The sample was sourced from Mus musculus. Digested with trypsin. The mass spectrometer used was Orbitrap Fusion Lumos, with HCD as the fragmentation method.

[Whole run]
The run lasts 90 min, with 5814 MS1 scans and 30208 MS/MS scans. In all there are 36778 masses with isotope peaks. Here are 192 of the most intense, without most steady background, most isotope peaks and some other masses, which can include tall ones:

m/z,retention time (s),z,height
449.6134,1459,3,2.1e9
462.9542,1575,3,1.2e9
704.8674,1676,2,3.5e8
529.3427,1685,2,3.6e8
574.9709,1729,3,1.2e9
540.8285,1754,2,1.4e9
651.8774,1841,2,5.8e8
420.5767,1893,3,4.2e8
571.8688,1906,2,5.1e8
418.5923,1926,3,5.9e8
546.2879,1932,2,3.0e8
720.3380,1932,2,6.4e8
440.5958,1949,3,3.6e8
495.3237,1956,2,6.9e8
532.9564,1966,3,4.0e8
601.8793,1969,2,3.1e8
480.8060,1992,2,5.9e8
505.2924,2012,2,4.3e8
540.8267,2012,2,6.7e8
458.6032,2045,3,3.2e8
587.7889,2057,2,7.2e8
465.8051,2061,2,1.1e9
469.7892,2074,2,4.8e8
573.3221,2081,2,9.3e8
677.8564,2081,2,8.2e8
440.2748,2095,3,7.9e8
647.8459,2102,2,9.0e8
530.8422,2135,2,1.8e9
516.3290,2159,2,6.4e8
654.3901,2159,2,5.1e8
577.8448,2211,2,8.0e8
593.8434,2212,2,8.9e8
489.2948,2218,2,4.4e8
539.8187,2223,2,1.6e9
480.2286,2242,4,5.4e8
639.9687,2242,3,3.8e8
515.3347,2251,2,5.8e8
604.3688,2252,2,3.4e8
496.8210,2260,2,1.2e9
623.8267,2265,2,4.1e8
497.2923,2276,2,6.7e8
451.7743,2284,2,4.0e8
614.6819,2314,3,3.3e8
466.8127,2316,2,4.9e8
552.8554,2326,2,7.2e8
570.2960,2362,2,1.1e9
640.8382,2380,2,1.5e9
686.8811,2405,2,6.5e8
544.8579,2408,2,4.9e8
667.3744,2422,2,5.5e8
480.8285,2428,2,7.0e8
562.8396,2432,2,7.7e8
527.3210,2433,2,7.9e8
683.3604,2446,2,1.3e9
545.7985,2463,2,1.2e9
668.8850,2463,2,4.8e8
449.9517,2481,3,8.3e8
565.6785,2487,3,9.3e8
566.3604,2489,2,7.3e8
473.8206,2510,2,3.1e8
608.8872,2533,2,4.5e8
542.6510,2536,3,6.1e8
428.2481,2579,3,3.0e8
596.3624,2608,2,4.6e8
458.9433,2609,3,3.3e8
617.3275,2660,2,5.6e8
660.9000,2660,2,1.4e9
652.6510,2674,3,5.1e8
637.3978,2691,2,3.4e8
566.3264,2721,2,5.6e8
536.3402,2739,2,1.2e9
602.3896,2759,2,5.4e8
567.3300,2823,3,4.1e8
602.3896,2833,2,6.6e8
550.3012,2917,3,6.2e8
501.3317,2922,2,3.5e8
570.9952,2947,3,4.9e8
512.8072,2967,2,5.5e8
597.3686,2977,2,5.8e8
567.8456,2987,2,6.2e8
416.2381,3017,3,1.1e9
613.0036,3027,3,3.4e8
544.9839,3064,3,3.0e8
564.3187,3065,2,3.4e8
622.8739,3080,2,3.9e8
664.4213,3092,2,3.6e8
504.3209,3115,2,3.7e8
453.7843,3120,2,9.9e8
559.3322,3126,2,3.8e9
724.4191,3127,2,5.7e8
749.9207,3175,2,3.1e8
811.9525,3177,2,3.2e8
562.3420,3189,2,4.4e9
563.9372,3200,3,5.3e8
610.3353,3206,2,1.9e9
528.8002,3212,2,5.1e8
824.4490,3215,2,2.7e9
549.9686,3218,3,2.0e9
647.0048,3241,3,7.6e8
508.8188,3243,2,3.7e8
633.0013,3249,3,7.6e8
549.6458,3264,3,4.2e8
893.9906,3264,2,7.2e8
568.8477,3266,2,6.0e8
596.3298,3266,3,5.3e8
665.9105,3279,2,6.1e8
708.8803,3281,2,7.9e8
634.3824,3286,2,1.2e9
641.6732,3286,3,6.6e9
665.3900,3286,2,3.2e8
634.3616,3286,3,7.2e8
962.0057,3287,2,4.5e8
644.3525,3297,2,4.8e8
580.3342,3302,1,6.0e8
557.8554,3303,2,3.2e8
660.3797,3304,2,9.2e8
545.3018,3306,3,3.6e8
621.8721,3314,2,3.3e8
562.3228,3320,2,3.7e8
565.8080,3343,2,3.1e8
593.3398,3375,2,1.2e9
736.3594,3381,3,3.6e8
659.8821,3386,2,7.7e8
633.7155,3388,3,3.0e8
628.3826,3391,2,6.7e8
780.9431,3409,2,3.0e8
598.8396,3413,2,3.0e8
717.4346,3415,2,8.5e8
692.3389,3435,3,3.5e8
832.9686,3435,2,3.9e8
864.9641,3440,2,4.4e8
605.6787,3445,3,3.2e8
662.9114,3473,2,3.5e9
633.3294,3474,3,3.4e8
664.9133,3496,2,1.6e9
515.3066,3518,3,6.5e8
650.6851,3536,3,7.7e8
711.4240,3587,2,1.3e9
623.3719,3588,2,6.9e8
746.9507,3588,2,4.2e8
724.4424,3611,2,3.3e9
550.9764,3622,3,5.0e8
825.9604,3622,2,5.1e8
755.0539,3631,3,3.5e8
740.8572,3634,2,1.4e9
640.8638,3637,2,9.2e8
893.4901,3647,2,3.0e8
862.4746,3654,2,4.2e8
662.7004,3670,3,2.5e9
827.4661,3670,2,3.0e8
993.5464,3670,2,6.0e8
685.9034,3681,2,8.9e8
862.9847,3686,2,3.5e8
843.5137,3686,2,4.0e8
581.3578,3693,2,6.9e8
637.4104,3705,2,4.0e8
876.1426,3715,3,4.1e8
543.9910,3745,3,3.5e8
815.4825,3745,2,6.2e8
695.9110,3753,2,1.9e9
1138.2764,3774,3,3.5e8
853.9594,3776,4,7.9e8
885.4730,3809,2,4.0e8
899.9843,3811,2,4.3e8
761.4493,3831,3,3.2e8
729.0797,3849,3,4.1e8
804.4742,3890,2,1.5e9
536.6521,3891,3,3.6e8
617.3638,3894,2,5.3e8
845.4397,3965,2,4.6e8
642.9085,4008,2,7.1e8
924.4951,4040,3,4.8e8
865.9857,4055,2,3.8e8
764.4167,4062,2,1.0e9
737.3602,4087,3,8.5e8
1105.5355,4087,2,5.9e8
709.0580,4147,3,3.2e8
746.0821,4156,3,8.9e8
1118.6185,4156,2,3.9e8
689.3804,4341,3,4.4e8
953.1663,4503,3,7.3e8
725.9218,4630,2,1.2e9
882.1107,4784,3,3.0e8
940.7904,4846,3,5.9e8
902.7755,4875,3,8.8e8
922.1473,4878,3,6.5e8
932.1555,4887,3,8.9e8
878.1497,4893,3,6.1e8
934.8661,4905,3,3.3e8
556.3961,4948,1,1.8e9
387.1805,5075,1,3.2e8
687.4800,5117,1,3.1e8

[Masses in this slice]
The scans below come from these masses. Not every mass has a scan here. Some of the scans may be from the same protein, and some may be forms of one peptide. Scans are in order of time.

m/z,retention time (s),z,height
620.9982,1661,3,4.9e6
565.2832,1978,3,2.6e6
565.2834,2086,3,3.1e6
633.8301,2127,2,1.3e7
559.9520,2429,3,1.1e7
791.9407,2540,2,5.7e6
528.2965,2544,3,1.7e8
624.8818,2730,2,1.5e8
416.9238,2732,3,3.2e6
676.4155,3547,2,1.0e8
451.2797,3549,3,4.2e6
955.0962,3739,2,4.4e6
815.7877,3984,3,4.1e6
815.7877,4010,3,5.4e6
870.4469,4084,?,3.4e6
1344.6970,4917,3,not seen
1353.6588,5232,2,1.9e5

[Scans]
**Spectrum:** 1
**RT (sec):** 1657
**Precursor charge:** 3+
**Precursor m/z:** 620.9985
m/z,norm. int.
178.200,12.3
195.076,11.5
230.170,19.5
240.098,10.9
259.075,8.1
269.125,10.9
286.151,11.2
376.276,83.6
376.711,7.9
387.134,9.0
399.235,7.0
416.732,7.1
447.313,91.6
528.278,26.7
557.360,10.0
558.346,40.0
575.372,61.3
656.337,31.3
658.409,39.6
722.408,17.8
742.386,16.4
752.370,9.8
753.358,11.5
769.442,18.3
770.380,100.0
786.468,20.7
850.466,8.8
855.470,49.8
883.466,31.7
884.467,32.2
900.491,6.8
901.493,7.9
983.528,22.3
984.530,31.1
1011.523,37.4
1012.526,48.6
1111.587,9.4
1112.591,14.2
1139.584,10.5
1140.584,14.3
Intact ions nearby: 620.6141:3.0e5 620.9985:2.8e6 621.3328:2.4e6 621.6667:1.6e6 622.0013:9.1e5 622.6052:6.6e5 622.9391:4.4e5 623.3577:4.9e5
Peptide matches:
1) ERLEQNLQQM[Oxidation]QAK[TMT6plex] - confident, 99%
Protein: Nucleoprotein TPR (Tpr, F6ZDS4)
Fragment ions: 230.17 tag ion | 269.13 b2-NH3 | 286.15 b2 | 376.28 y1 | 399.24 b3 | 447.31 y2 | 528.28 b4 | 557.36 y3-H2O | 558.35 y3-NH3 | 575.37 y3 | 656.34 b5 | 658.41 y4-CH4SO | 722.41 y4 | 742.39 a6 | 752.37 b6-H2O | 753.36 b6-NH3 | 770.38 b6 | 786.47 y5-CH4SO | 850.47 y5 | 855.47 a7 | 883.47 b7 | 884.47 b7 isotope | 983.53 a8 | 1011.52 b8 | 1111.59 a9 | 1139.58 b9 | 1140.58 b9 isotope

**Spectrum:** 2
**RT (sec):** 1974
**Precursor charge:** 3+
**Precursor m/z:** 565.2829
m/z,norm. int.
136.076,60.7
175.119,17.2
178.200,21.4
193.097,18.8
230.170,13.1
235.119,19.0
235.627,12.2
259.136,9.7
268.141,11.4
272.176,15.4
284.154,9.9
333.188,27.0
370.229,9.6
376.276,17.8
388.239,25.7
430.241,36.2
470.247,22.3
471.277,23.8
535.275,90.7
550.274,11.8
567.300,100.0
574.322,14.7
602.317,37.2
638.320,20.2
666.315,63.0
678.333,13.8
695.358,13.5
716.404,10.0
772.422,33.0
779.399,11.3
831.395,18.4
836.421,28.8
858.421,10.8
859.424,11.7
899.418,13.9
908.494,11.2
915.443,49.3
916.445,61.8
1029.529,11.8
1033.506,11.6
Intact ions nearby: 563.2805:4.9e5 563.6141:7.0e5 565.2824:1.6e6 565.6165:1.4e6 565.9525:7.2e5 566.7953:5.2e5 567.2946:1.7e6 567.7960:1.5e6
Peptide matches:
1) [TMT6plex]-GTM[Oxidation]MIGYQPHGTR - confident, 99%
Protein: Cysteine sulfinic acid decarboxylase (Csad, Q9DBE0)
Fragment ions: 136.08 imm Y | 175.12 y1 | 230.17 tag ion | 235.12 internal PH | 235.63 y4 2+ | 284.15 y5 2+ | 333.19 y3 | 370.23 b2-H2O | 388.24 b2 | 470.25 y4 | 471.28 b3-CH4SO | 535.28 b3 | 550.27 y5-NH3 | 567.30 y5 | 602.32 b4-CH4SO | 638.32 a4 | 666.32 b4 | 678.33 y6-NH3 | 695.36 y6 | 772.42 b6-CH4SO | 779.40 b5 | 836.42 b6 | 858.42 y7 | 859.42 y7 isotope | 915.44 y8

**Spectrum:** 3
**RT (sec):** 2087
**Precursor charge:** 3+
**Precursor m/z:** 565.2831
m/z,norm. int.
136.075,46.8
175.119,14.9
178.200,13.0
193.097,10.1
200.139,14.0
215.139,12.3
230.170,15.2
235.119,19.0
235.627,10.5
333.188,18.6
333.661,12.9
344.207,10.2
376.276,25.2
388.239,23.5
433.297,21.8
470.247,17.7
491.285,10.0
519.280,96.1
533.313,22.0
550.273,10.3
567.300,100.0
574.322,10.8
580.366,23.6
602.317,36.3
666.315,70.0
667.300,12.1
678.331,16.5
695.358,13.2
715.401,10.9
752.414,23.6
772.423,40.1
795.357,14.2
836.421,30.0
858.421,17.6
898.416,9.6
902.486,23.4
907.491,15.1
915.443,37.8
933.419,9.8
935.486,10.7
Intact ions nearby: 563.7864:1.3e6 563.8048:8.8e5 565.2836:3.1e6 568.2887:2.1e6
Same precursor as scan 2, but 2 min later. A modification may sit on another residue here, which would move the fragments between the two sites. Shared peaks include scan 2's y1, y3, y4, y4 2+, y5, y6, y7 and y8.
Peptide matches:
1) [TMT6plex]-GTMM[Oxidation]IGYQPHGTR - confident, 98%
Protein: Cysteine sulfinic acid decarboxylase (Csad, Q9DBE0)
Fragment ions: 136.08 imm Y | 175.12 y1 | 230.17 tag ion | 235.12 internal PH | 235.63 y4 2+ | 333.19 y3 | 388.24 b2 | 470.25 y4 | 491.29 a3 | 519.28 b3 | 550.27 y5-NH3 | 567.30 y5 | 602.32 b4-CH4SO | 666.32 b4 | 678.33 y6-NH3 | 695.36 y6 | 715.40 b5-CH4SO | 772.42 b6-CH4SO | 836.42 b6 | 858.42 y7 | 898.42 y8-NH3 | 915.44 y8 | 935.49 b7-CH4SO

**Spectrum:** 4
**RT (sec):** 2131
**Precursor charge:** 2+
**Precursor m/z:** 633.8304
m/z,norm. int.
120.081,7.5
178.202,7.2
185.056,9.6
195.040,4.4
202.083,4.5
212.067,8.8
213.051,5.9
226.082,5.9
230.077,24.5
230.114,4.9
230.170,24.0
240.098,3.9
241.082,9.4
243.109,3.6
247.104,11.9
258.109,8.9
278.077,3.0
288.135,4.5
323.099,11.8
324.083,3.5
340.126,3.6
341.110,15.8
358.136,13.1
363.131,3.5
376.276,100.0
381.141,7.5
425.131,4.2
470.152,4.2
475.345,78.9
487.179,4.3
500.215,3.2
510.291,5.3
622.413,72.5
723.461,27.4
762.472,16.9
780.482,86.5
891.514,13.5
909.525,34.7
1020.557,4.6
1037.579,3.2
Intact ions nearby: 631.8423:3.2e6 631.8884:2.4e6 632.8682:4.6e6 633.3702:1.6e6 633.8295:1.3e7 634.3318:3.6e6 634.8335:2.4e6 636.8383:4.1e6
Peptide matches:
1) DNQEGTFVK[TMT6plex] - confident, 99%
Protein: Bleomycin hydrolase (Blmh, Q8R016)
Fragment ions: 120.08 imm F | 202.08 a2 | 212.07 b2-H2O | 213.05 b2-NH3 | 230.08 b2 | 230.11 internal QE-CO | 230.17 tag ion | 240.10 internal QE-H2O | 243.11 internal NQ | 258.11 internal QE | 340.13 b3-H2O | 341.11 b3-NH3 | 358.14 b3 | 376.28 y1 | 470.15 b4-NH3 | 475.35 y2 | 487.18 b4 | 510.29 y7-H2O 2+ | 622.41 y3 | 723.46 y4 | 762.47 y5-H2O | 780.48 y5 | 891.51 y6-H2O | 909.53 y6 | 1020.56 y7-NH3 | 1037.58 y7

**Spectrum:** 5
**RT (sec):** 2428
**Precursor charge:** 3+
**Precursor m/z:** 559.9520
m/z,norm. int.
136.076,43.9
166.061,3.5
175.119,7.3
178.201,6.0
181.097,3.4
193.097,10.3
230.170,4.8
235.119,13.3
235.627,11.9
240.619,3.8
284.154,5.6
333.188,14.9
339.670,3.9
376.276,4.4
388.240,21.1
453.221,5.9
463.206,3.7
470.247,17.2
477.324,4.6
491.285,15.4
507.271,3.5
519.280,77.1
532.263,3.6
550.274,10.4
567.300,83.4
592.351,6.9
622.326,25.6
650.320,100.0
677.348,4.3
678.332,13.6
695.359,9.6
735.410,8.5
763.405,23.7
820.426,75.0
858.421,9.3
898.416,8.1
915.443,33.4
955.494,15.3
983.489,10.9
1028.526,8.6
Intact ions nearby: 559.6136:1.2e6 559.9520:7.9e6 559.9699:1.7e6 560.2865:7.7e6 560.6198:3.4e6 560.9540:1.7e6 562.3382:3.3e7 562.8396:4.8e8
Against scan 2, this peptide measures about 15.99 Da lighter. The peaks in common include scan 2's y3, y4, y4 2+, y5, y5 2+, y6, y7 and y8. Moved by the same mass: that scan's b3 to 519.28, b4 to 650.32, b5 to 763.41, b6 to 820.43.
Peptide matches:
1) [TMT6plex]-GTMMIGYQPHGTR - confident, 99%
Protein: Cysteine sulfinic acid decarboxylase (Csad, Q9DBE0)
Fragment ions: 136.08 imm Y | 175.12 y1 | 230.17 tag ion | 235.12 internal PH | 235.63 y4 2+ | 284.15 y5 2+ | 333.19 y3 | 339.67 y6-NH3 2+ | 388.24 b2 | 453.22 y4-NH3 | 470.25 y4 | 491.29 a3 | 519.28 b3 | 550.27 y5-NH3 | 567.30 y5 | 622.33 a4 | 650.32 b4 | 677.35 y6-H2O | 678.33 y6-NH3 | 695.36 y6 | 735.41 a5 | 763.41 b5 | 820.43 b6 | 858.42 y7 | 898.42 y8-NH3 | 915.44 y8 | 955.49 a7 | 983.49 b7 | 1028.53 y9

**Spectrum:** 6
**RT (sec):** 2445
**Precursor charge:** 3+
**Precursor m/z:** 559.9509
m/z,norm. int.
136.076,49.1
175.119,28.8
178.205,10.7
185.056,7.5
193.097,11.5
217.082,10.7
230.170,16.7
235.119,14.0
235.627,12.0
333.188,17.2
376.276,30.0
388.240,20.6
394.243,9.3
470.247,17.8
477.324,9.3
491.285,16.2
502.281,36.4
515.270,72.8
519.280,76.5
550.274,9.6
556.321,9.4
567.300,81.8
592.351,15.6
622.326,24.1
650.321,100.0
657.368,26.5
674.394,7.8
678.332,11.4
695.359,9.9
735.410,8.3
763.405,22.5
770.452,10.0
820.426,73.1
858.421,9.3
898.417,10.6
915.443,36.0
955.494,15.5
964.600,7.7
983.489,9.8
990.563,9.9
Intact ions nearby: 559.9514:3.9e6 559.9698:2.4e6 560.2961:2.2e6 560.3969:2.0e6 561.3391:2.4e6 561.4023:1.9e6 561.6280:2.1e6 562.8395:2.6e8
Same precursor as scan 5 and at about the same time. Shared peaks include scan 5's y1, y3, y4, y4 2+, y5, y6, y7 and y8.
Peptide matches:
1) [TMT6plex]-GTMMIGYQPHGTR - confident, 99%
Protein: Cysteine sulfinic acid decarboxylase (Csad, Q9DBE0)
Fragment ions: 136.08 imm Y | 175.12 y1 | 230.17 tag ion | 235.12 internal PH | 235.63 y4 2+ | 333.19 y3 | 388.24 b2 | 470.25 y4 | 491.29 a3 | 519.28 b3 | 550.27 y5-NH3 | 567.30 y5 | 622.33 a4 | 650.32 b4 | 678.33 y6-NH3 | 695.36 y6 | 735.41 a5 | 763.41 b5 | 820.43 b6 | 858.42 y7 | 898.42 y8-NH3 | 915.44 y8 | 955.49 a7 | 983.49 b7

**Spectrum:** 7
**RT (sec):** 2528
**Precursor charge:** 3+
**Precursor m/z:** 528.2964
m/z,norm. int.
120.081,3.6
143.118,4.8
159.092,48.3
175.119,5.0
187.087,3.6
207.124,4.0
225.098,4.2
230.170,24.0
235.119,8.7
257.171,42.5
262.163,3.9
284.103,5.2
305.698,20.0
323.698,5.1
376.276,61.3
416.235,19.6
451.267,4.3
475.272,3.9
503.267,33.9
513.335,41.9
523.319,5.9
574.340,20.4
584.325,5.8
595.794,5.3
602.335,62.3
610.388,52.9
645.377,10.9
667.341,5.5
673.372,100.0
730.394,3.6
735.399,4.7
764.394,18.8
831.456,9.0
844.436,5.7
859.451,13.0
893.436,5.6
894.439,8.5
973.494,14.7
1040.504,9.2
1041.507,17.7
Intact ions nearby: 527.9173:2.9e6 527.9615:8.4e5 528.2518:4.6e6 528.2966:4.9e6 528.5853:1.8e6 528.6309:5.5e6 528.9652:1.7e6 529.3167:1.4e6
Peptide matches:
1) [TMT6plex]-ADSVAWNPHK[TMT6plex] - confident, 99%
Protein: Cysteine sulfinic acid decarboxylase (Csad, Q9DBE0) (or a close relative)
Fragment ions: 159.09 imm W | 207.12 internal PH-CO | 230.17 tag ion | 235.12 internal PH | 257.17 y2 2+ | 305.70 y3 2+ | 376.28 y1 | 416.24 b2 | 475.27 a3 | 503.27 b3 | 513.34 y2 | 574.34 a4 | 584.33 y8 2+ | 595.79 b9-NH3 2+ | 602.34 b4 | 610.39 y3 | 645.38 a5 | 673.37 b5 | 831.46 a6 | 859.45 b6 | 973.49 b7

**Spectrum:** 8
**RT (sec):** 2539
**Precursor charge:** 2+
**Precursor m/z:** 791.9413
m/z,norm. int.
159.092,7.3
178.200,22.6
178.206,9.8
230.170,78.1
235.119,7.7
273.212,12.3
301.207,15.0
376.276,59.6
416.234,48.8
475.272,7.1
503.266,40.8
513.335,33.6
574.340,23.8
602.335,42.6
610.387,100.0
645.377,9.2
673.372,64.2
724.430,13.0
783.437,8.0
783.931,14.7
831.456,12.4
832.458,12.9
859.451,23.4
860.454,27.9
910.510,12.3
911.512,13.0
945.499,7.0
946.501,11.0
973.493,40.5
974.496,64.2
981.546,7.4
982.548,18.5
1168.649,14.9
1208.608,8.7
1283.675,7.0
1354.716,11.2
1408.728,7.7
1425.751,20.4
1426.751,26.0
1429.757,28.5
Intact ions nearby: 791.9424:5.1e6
Same neutral mass as scan 7, in a different charge state and at about the same time. The peaks in common include scan 7's b3, b4, b5, b6, b7, y1, y2 and y3.
Peptide matches:
1) [TMT6plex]-ADSVAWNPHK[TMT6plex] - confident, 99%
Protein: Cysteine sulfinic acid decarboxylase (Csad, Q9DBE0) (or a close relative)
Fragment ions: 159.09 imm W | 230.17 tag ion | 235.12 internal PH | 273.21 a1 | 301.21 b1 | 376.28 y1 | 416.23 b2 | 475.27 a3 | 503.27 b3 | 513.34 y2 | 574.34 a4 | 602.34 b4 | 610.39 y3 | 645.38 a5 | 673.37 b5 | 724.43 y4 | 831.46 a6 | 832.46 a6 isotope | 859.45 b6 | 910.51 y5 | 911.51 y5 isotope | 945.50 a7 | 973.49 b7 | 981.55 y6

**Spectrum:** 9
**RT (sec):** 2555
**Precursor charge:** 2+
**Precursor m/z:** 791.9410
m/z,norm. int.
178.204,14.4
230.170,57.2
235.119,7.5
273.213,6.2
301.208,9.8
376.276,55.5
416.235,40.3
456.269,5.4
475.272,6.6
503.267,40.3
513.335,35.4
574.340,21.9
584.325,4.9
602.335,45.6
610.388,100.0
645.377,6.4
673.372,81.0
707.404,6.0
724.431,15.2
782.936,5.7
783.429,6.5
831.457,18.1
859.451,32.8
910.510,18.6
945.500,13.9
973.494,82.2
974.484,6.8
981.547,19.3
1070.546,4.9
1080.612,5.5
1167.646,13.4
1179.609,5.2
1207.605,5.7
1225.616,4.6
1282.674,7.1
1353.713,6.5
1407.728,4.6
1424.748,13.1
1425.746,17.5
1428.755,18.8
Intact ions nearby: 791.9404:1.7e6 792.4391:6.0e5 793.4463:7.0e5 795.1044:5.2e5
The same neutral mass as scan 7, in a different charge state and at about the same time. Shared peaks include scan 7's b4, b5, b6, b7, y1, y2, y3 and y8 2+.
Peptide matches:
1) [TMT6plex]-ADSVAWNPHK[TMT6plex] - confident, 99%
Protein: Cysteine sulfinic acid decarboxylase (Csad, Q9DBE0) (or a close relative)
Fragment ions: 230.17 tag ion | 235.12 internal PH | 273.21 a1 | 301.21 b1 | 376.28 y1 | 416.24 b2 | 475.27 a3 | 503.27 b3 | 513.34 y2 | 574.34 a4 | 584.33 y8 2+ | 602.34 b4 | 610.39 y3 | 645.38 a5 | 673.37 b5 | 707.40 y4-NH3 | 724.43 y4 | 782.94 prec-H2O 2+ | 783.43 prec-NH3 2+ | 831.46 a6 | 859.45 b6 | 910.51 y5 | 945.50 a7 | 973.49 b7 | 981.55 y6 | 1070.55 b8 | 1080.61 y7 | 1167.65 y8 | 1179.61 a9 | 1207.61 b9 | 1282.67 y9

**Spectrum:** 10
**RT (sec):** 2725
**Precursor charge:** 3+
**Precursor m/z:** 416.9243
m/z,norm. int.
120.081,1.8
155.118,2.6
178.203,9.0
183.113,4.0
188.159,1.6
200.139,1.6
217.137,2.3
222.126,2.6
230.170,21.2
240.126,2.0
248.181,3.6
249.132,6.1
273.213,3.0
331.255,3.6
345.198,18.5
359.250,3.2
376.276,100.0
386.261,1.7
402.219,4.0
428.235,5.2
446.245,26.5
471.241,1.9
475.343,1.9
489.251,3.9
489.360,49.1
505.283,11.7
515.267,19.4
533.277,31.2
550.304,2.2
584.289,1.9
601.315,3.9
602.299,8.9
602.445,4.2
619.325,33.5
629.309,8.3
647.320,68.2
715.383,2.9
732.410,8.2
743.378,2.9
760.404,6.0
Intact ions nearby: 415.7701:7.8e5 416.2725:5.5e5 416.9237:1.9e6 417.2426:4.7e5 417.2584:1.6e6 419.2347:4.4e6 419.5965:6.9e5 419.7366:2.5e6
Peptide matches:
1) [TMT6plex]-DTSNLLK[TMT6plex] - confident, 99%
Protein: Cysteine sulfinic acid decarboxylase (Csad, Q9DBE0)
Fragment ions: 230.17 tag ion | 345.20 b1 | 359.25 y1-NH3 | 376.28 y1 | 428.24 b2-H2O | 446.25 b2 | 489.36 y2 | 505.28 a3 | 515.27 b3-H2O | 533.28 b3 | 602.45 y3 | 619.33 a4 | 629.31 b4-H2O | 647.32 b4 | 732.41 a5 | 743.38 b5-NH3 | 760.40 b5

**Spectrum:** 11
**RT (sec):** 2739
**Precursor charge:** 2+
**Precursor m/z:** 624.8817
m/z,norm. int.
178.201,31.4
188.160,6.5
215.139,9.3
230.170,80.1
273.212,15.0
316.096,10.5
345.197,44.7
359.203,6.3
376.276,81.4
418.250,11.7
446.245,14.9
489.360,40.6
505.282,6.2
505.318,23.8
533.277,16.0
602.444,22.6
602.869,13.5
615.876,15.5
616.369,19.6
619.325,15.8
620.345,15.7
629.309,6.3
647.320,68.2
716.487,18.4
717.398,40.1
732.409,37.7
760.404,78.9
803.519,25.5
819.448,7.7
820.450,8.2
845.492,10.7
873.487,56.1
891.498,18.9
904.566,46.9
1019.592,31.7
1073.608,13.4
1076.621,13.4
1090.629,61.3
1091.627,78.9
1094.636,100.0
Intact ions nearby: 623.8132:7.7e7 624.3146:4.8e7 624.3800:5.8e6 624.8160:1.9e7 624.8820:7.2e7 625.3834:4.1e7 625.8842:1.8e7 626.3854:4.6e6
Same neutral mass as scan 10, at another charge and at about the same time. Recurring here: scan 10's b1, b2, b3, b4, b5, y1, y2 and y3.
Peptide matches:
1) [TMT6plex]-DTSNLLK[TMT6plex] - confident, 99%
Protein: Cysteine sulfinic acid decarboxylase (Csad, Q9DBE0)
Fragment ions: 230.17 tag ion | 345.20 b1 | 376.28 y1 | 418.25 a2 | 446.25 b2 | 489.36 y2 | 505.28 a3 | 533.28 b3 | 602.44 y3 | 615.88 prec-H2O 2+ | 616.37 prec-NH3 2+ | 619.33 a4 | 629.31 b4-H2O | 647.32 b4 | 716.49 y4 | 732.41 a5 | 760.40 b5 | 803.52 y5 | 845.49 a6 | 873.49 b6 | 904.57 y6

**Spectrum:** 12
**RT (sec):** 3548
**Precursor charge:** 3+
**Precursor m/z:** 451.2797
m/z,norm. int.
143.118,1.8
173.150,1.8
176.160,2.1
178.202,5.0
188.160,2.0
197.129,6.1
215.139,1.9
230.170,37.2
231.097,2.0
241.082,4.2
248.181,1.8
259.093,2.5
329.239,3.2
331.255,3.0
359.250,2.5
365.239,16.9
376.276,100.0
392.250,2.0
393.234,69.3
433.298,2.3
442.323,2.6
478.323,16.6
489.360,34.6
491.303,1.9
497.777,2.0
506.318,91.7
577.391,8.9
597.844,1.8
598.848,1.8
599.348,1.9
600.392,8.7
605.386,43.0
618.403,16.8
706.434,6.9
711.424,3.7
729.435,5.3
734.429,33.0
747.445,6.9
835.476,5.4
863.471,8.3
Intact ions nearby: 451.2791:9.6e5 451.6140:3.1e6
Peptide matches:
1) [TMT6plex]-YLVEEIK[TMT6plex] - confident, 99%
Protein: Cysteine sulfinic acid decarboxylase (Csad, Q9DBE0)
Fragment ions: 230.17 tag ion | 231.10 internal EE-CO | 241.08 internal EE-H2O | 259.09 internal EE | 359.25 y1-NH3 | 365.24 a1 | 376.28 y1 | 393.23 b1 | 478.32 a2 | 489.36 y2 | 506.32 b2 | 577.39 a3 | 600.39 y3-H2O | 605.39 b3 | 618.40 y3 | 706.43 a4 | 729.44 y4-H2O | 734.43 b4 | 747.45 y4 | 835.48 a5 | 863.47 b5

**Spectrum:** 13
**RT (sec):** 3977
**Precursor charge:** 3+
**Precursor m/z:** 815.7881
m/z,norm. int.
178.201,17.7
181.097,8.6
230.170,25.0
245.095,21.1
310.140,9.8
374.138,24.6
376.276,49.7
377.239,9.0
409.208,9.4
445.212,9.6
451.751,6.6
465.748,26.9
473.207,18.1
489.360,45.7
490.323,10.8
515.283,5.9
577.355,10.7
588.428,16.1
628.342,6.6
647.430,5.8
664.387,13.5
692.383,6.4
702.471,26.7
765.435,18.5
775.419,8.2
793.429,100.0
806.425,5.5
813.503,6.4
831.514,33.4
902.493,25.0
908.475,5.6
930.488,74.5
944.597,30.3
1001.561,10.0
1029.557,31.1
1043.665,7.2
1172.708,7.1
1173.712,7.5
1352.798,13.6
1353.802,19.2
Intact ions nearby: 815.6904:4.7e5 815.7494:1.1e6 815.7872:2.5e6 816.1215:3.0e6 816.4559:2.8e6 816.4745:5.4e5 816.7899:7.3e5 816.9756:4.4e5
Peptide matches:
1) [TMT6plex]-FISSEHVPM[Oxidation]EVIENVIK[TMT6plex] - confident, 99%
Protein: Iodotyrosine deiodinase 1 (Iyd, Q9DCX8)
Fragment ions: 230.17 tag ion | 245.10 internal PM[Oxidation] | 374.14 internal PM[Oxidation]E | 376.28 y1 | 377.24 b1 | 465.75 b6 2+ | 473.21 internal VPM[Oxidation]E | 489.36 y2 | 490.32 b2 | 515.28 b7 2+ | 577.36 b3 | 588.43 y3 | 664.39 b4 | 702.47 y4 | 765.44 a5 | 775.42 b5-H2O | 793.43 b5 | 813.50 y5-H2O | 831.51 y5 | 902.49 a6 | 930.49 b6 | 944.60 y6 | 1001.56 a7 | 1029.56 b7 | 1043.67 y7 | 1172.71 y8 | 1173.71 y8 isotope | 1352.80 y10-CH4SO | 1353.80 y10-CH4SO isotope

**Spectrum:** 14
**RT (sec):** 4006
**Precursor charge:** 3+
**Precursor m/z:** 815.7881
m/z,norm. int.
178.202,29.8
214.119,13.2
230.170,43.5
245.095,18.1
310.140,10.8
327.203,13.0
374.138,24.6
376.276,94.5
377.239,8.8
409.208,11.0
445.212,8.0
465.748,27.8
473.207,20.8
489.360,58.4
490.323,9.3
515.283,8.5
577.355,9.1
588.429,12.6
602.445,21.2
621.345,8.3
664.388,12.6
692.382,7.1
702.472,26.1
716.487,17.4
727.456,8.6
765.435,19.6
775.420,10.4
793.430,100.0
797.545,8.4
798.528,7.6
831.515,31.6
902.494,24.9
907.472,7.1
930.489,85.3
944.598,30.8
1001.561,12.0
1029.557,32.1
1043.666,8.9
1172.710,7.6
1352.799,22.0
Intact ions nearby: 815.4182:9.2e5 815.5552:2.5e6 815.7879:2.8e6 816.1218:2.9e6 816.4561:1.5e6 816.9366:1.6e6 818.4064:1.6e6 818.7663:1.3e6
The same precursor as scan 13 and at about the same time. Recurring here: scan 13's y1, y2, y3, y4, y5, y6, y7 and y8.
Peptide matches:
1) [TMT6plex]-FISSEHVPM[Oxidation]EVIENVIK[TMT6plex] - confident, 99%
Protein: Iodotyrosine deiodinase 1 (Iyd, Q9DCX8)
Fragment ions: 214.12 internal NV | 230.17 tag ion | 245.10 internal PM[Oxidation] | 327.20 internal NVI | 374.14 internal PM[Oxidation]E | 376.28 y1 | 377.24 b1 | 465.75 b6 2+ | 473.21 internal VPM[Oxidation]E | 489.36 y2 | 490.32 b2 | 515.28 b7 2+ | 577.36 b3 | 588.43 y3 | 664.39 b4 | 702.47 y4 | 765.44 a5 | 775.42 b5-H2O | 793.43 b5 | 831.52 y5 | 902.49 a6 | 930.49 b6 | 944.60 y6 | 1001.56 a7 | 1029.56 b7 | 1043.67 y7 | 1172.71 y8 | 1352.80 y10-CH4SO

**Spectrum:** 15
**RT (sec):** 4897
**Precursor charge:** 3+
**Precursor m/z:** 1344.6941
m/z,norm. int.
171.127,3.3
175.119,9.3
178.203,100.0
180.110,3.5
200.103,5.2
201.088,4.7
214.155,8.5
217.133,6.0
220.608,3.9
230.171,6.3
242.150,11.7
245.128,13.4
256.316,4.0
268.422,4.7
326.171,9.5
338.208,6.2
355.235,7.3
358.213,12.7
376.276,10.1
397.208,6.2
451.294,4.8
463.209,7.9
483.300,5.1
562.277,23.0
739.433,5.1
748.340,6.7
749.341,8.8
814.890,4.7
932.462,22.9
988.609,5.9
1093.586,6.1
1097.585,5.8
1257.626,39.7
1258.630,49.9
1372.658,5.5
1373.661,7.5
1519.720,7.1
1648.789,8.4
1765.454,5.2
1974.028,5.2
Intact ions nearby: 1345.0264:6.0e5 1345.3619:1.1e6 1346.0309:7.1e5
Peptide matches:
1) QIILAEAEGSVPFLVSATSGTTVLGAFDPLDAIADVC[Carbamidomethyl]QR - probable, 90%
Protein: Cysteine sulfinic acid decarboxylase (Csad, Q9DBE0)
Fragment ions: 175.12 y1 | 214.16 a2 | 242.15 b2 | 326.17 internal DPL | 338.21 b3-NH3 | 355.24 b3 | 358.21 internal PFL | 397.21 internal PLDA | 451.29 b4-NH3 | 463.21 y3 | 562.28 y4 | 739.43 b7 | 748.34 y6 | 932.46 y8 | 1093.59 b11-H2O | 1257.63 y11 | 1258.63 y11 isotope | 1372.66 y12 | 1373.66 y12 isotope | 1519.72 y13

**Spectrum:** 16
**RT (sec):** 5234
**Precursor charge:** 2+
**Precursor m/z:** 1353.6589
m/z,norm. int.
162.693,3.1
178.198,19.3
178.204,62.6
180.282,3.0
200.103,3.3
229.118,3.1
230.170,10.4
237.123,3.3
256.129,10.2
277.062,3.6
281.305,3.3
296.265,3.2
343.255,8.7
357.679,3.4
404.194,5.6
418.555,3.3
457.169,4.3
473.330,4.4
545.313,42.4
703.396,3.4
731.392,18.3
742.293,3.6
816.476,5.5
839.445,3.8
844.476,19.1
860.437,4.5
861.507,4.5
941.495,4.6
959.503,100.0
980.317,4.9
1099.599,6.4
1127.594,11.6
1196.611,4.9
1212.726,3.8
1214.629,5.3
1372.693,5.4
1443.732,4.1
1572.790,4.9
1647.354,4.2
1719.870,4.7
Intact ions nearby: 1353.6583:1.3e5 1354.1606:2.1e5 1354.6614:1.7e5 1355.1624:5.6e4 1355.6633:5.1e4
Peptide matches: no peptide assigned

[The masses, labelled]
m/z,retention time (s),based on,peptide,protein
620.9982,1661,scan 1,ERLEQNLQQM[Oxidation]QAK[TMT6plex],Tpr
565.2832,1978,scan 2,[TMT6plex]-GTM[Oxidation]MIGYQPHGTR,Csad
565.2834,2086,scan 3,[TMT6plex]-GTMM[Oxidation]IGYQPHGTR,Csad
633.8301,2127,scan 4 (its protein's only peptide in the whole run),DNQEGTFVK[TMT6plex],Blmh (rests on one peptide)
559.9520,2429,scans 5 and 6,[TMT6plex]-GTMMIGYQPHGTR,Csad
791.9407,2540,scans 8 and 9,[TMT6plex]-ADSVAWNPHK[TMT6plex],Csad (or a close relative)
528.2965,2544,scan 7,[TMT6plex]-ADSVAWNPHK[TMT6plex],Csad (or a close relative)
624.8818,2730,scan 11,[TMT6plex]-DTSNLLK[TMT6plex],Csad
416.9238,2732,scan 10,[TMT6plex]-DTSNLLK[TMT6plex],Csad
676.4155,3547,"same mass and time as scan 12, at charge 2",[TMT6plex]-YLVEEIK[TMT6plex],Csad
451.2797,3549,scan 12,[TMT6plex]-YLVEEIK[TMT6plex],Csad
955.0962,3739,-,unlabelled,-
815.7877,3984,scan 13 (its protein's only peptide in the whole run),[TMT6plex]-FISSEHVPM[Oxidation]EVIENVIK[TMT6plex],Iyd (rests on one peptide)
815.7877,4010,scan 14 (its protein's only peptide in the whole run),[TMT6plex]-FISSEHVPM[Oxidation]EVIENVIK[TMT6plex],Iyd (rests on one peptide)
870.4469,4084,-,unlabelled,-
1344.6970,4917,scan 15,QIILAEAEGSVPFLVSATSGTTVLGAFDPLDAIADVC[Carbamidomethyl]QR,Csad
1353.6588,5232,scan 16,unlabelled,-

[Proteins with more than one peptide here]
- Scans 2, 3, 5, 6, 7, 8, 9, 10, 11, 12 and 15: 5 peptides of Cysteine sulfinic acid decarboxylase (Csad, Q9DBE0). These scans cover residues 227-265, 296-305, 320-326, 390-396 and 449-461 of its 493 residues. 1 of the peptides could also come from a close relative.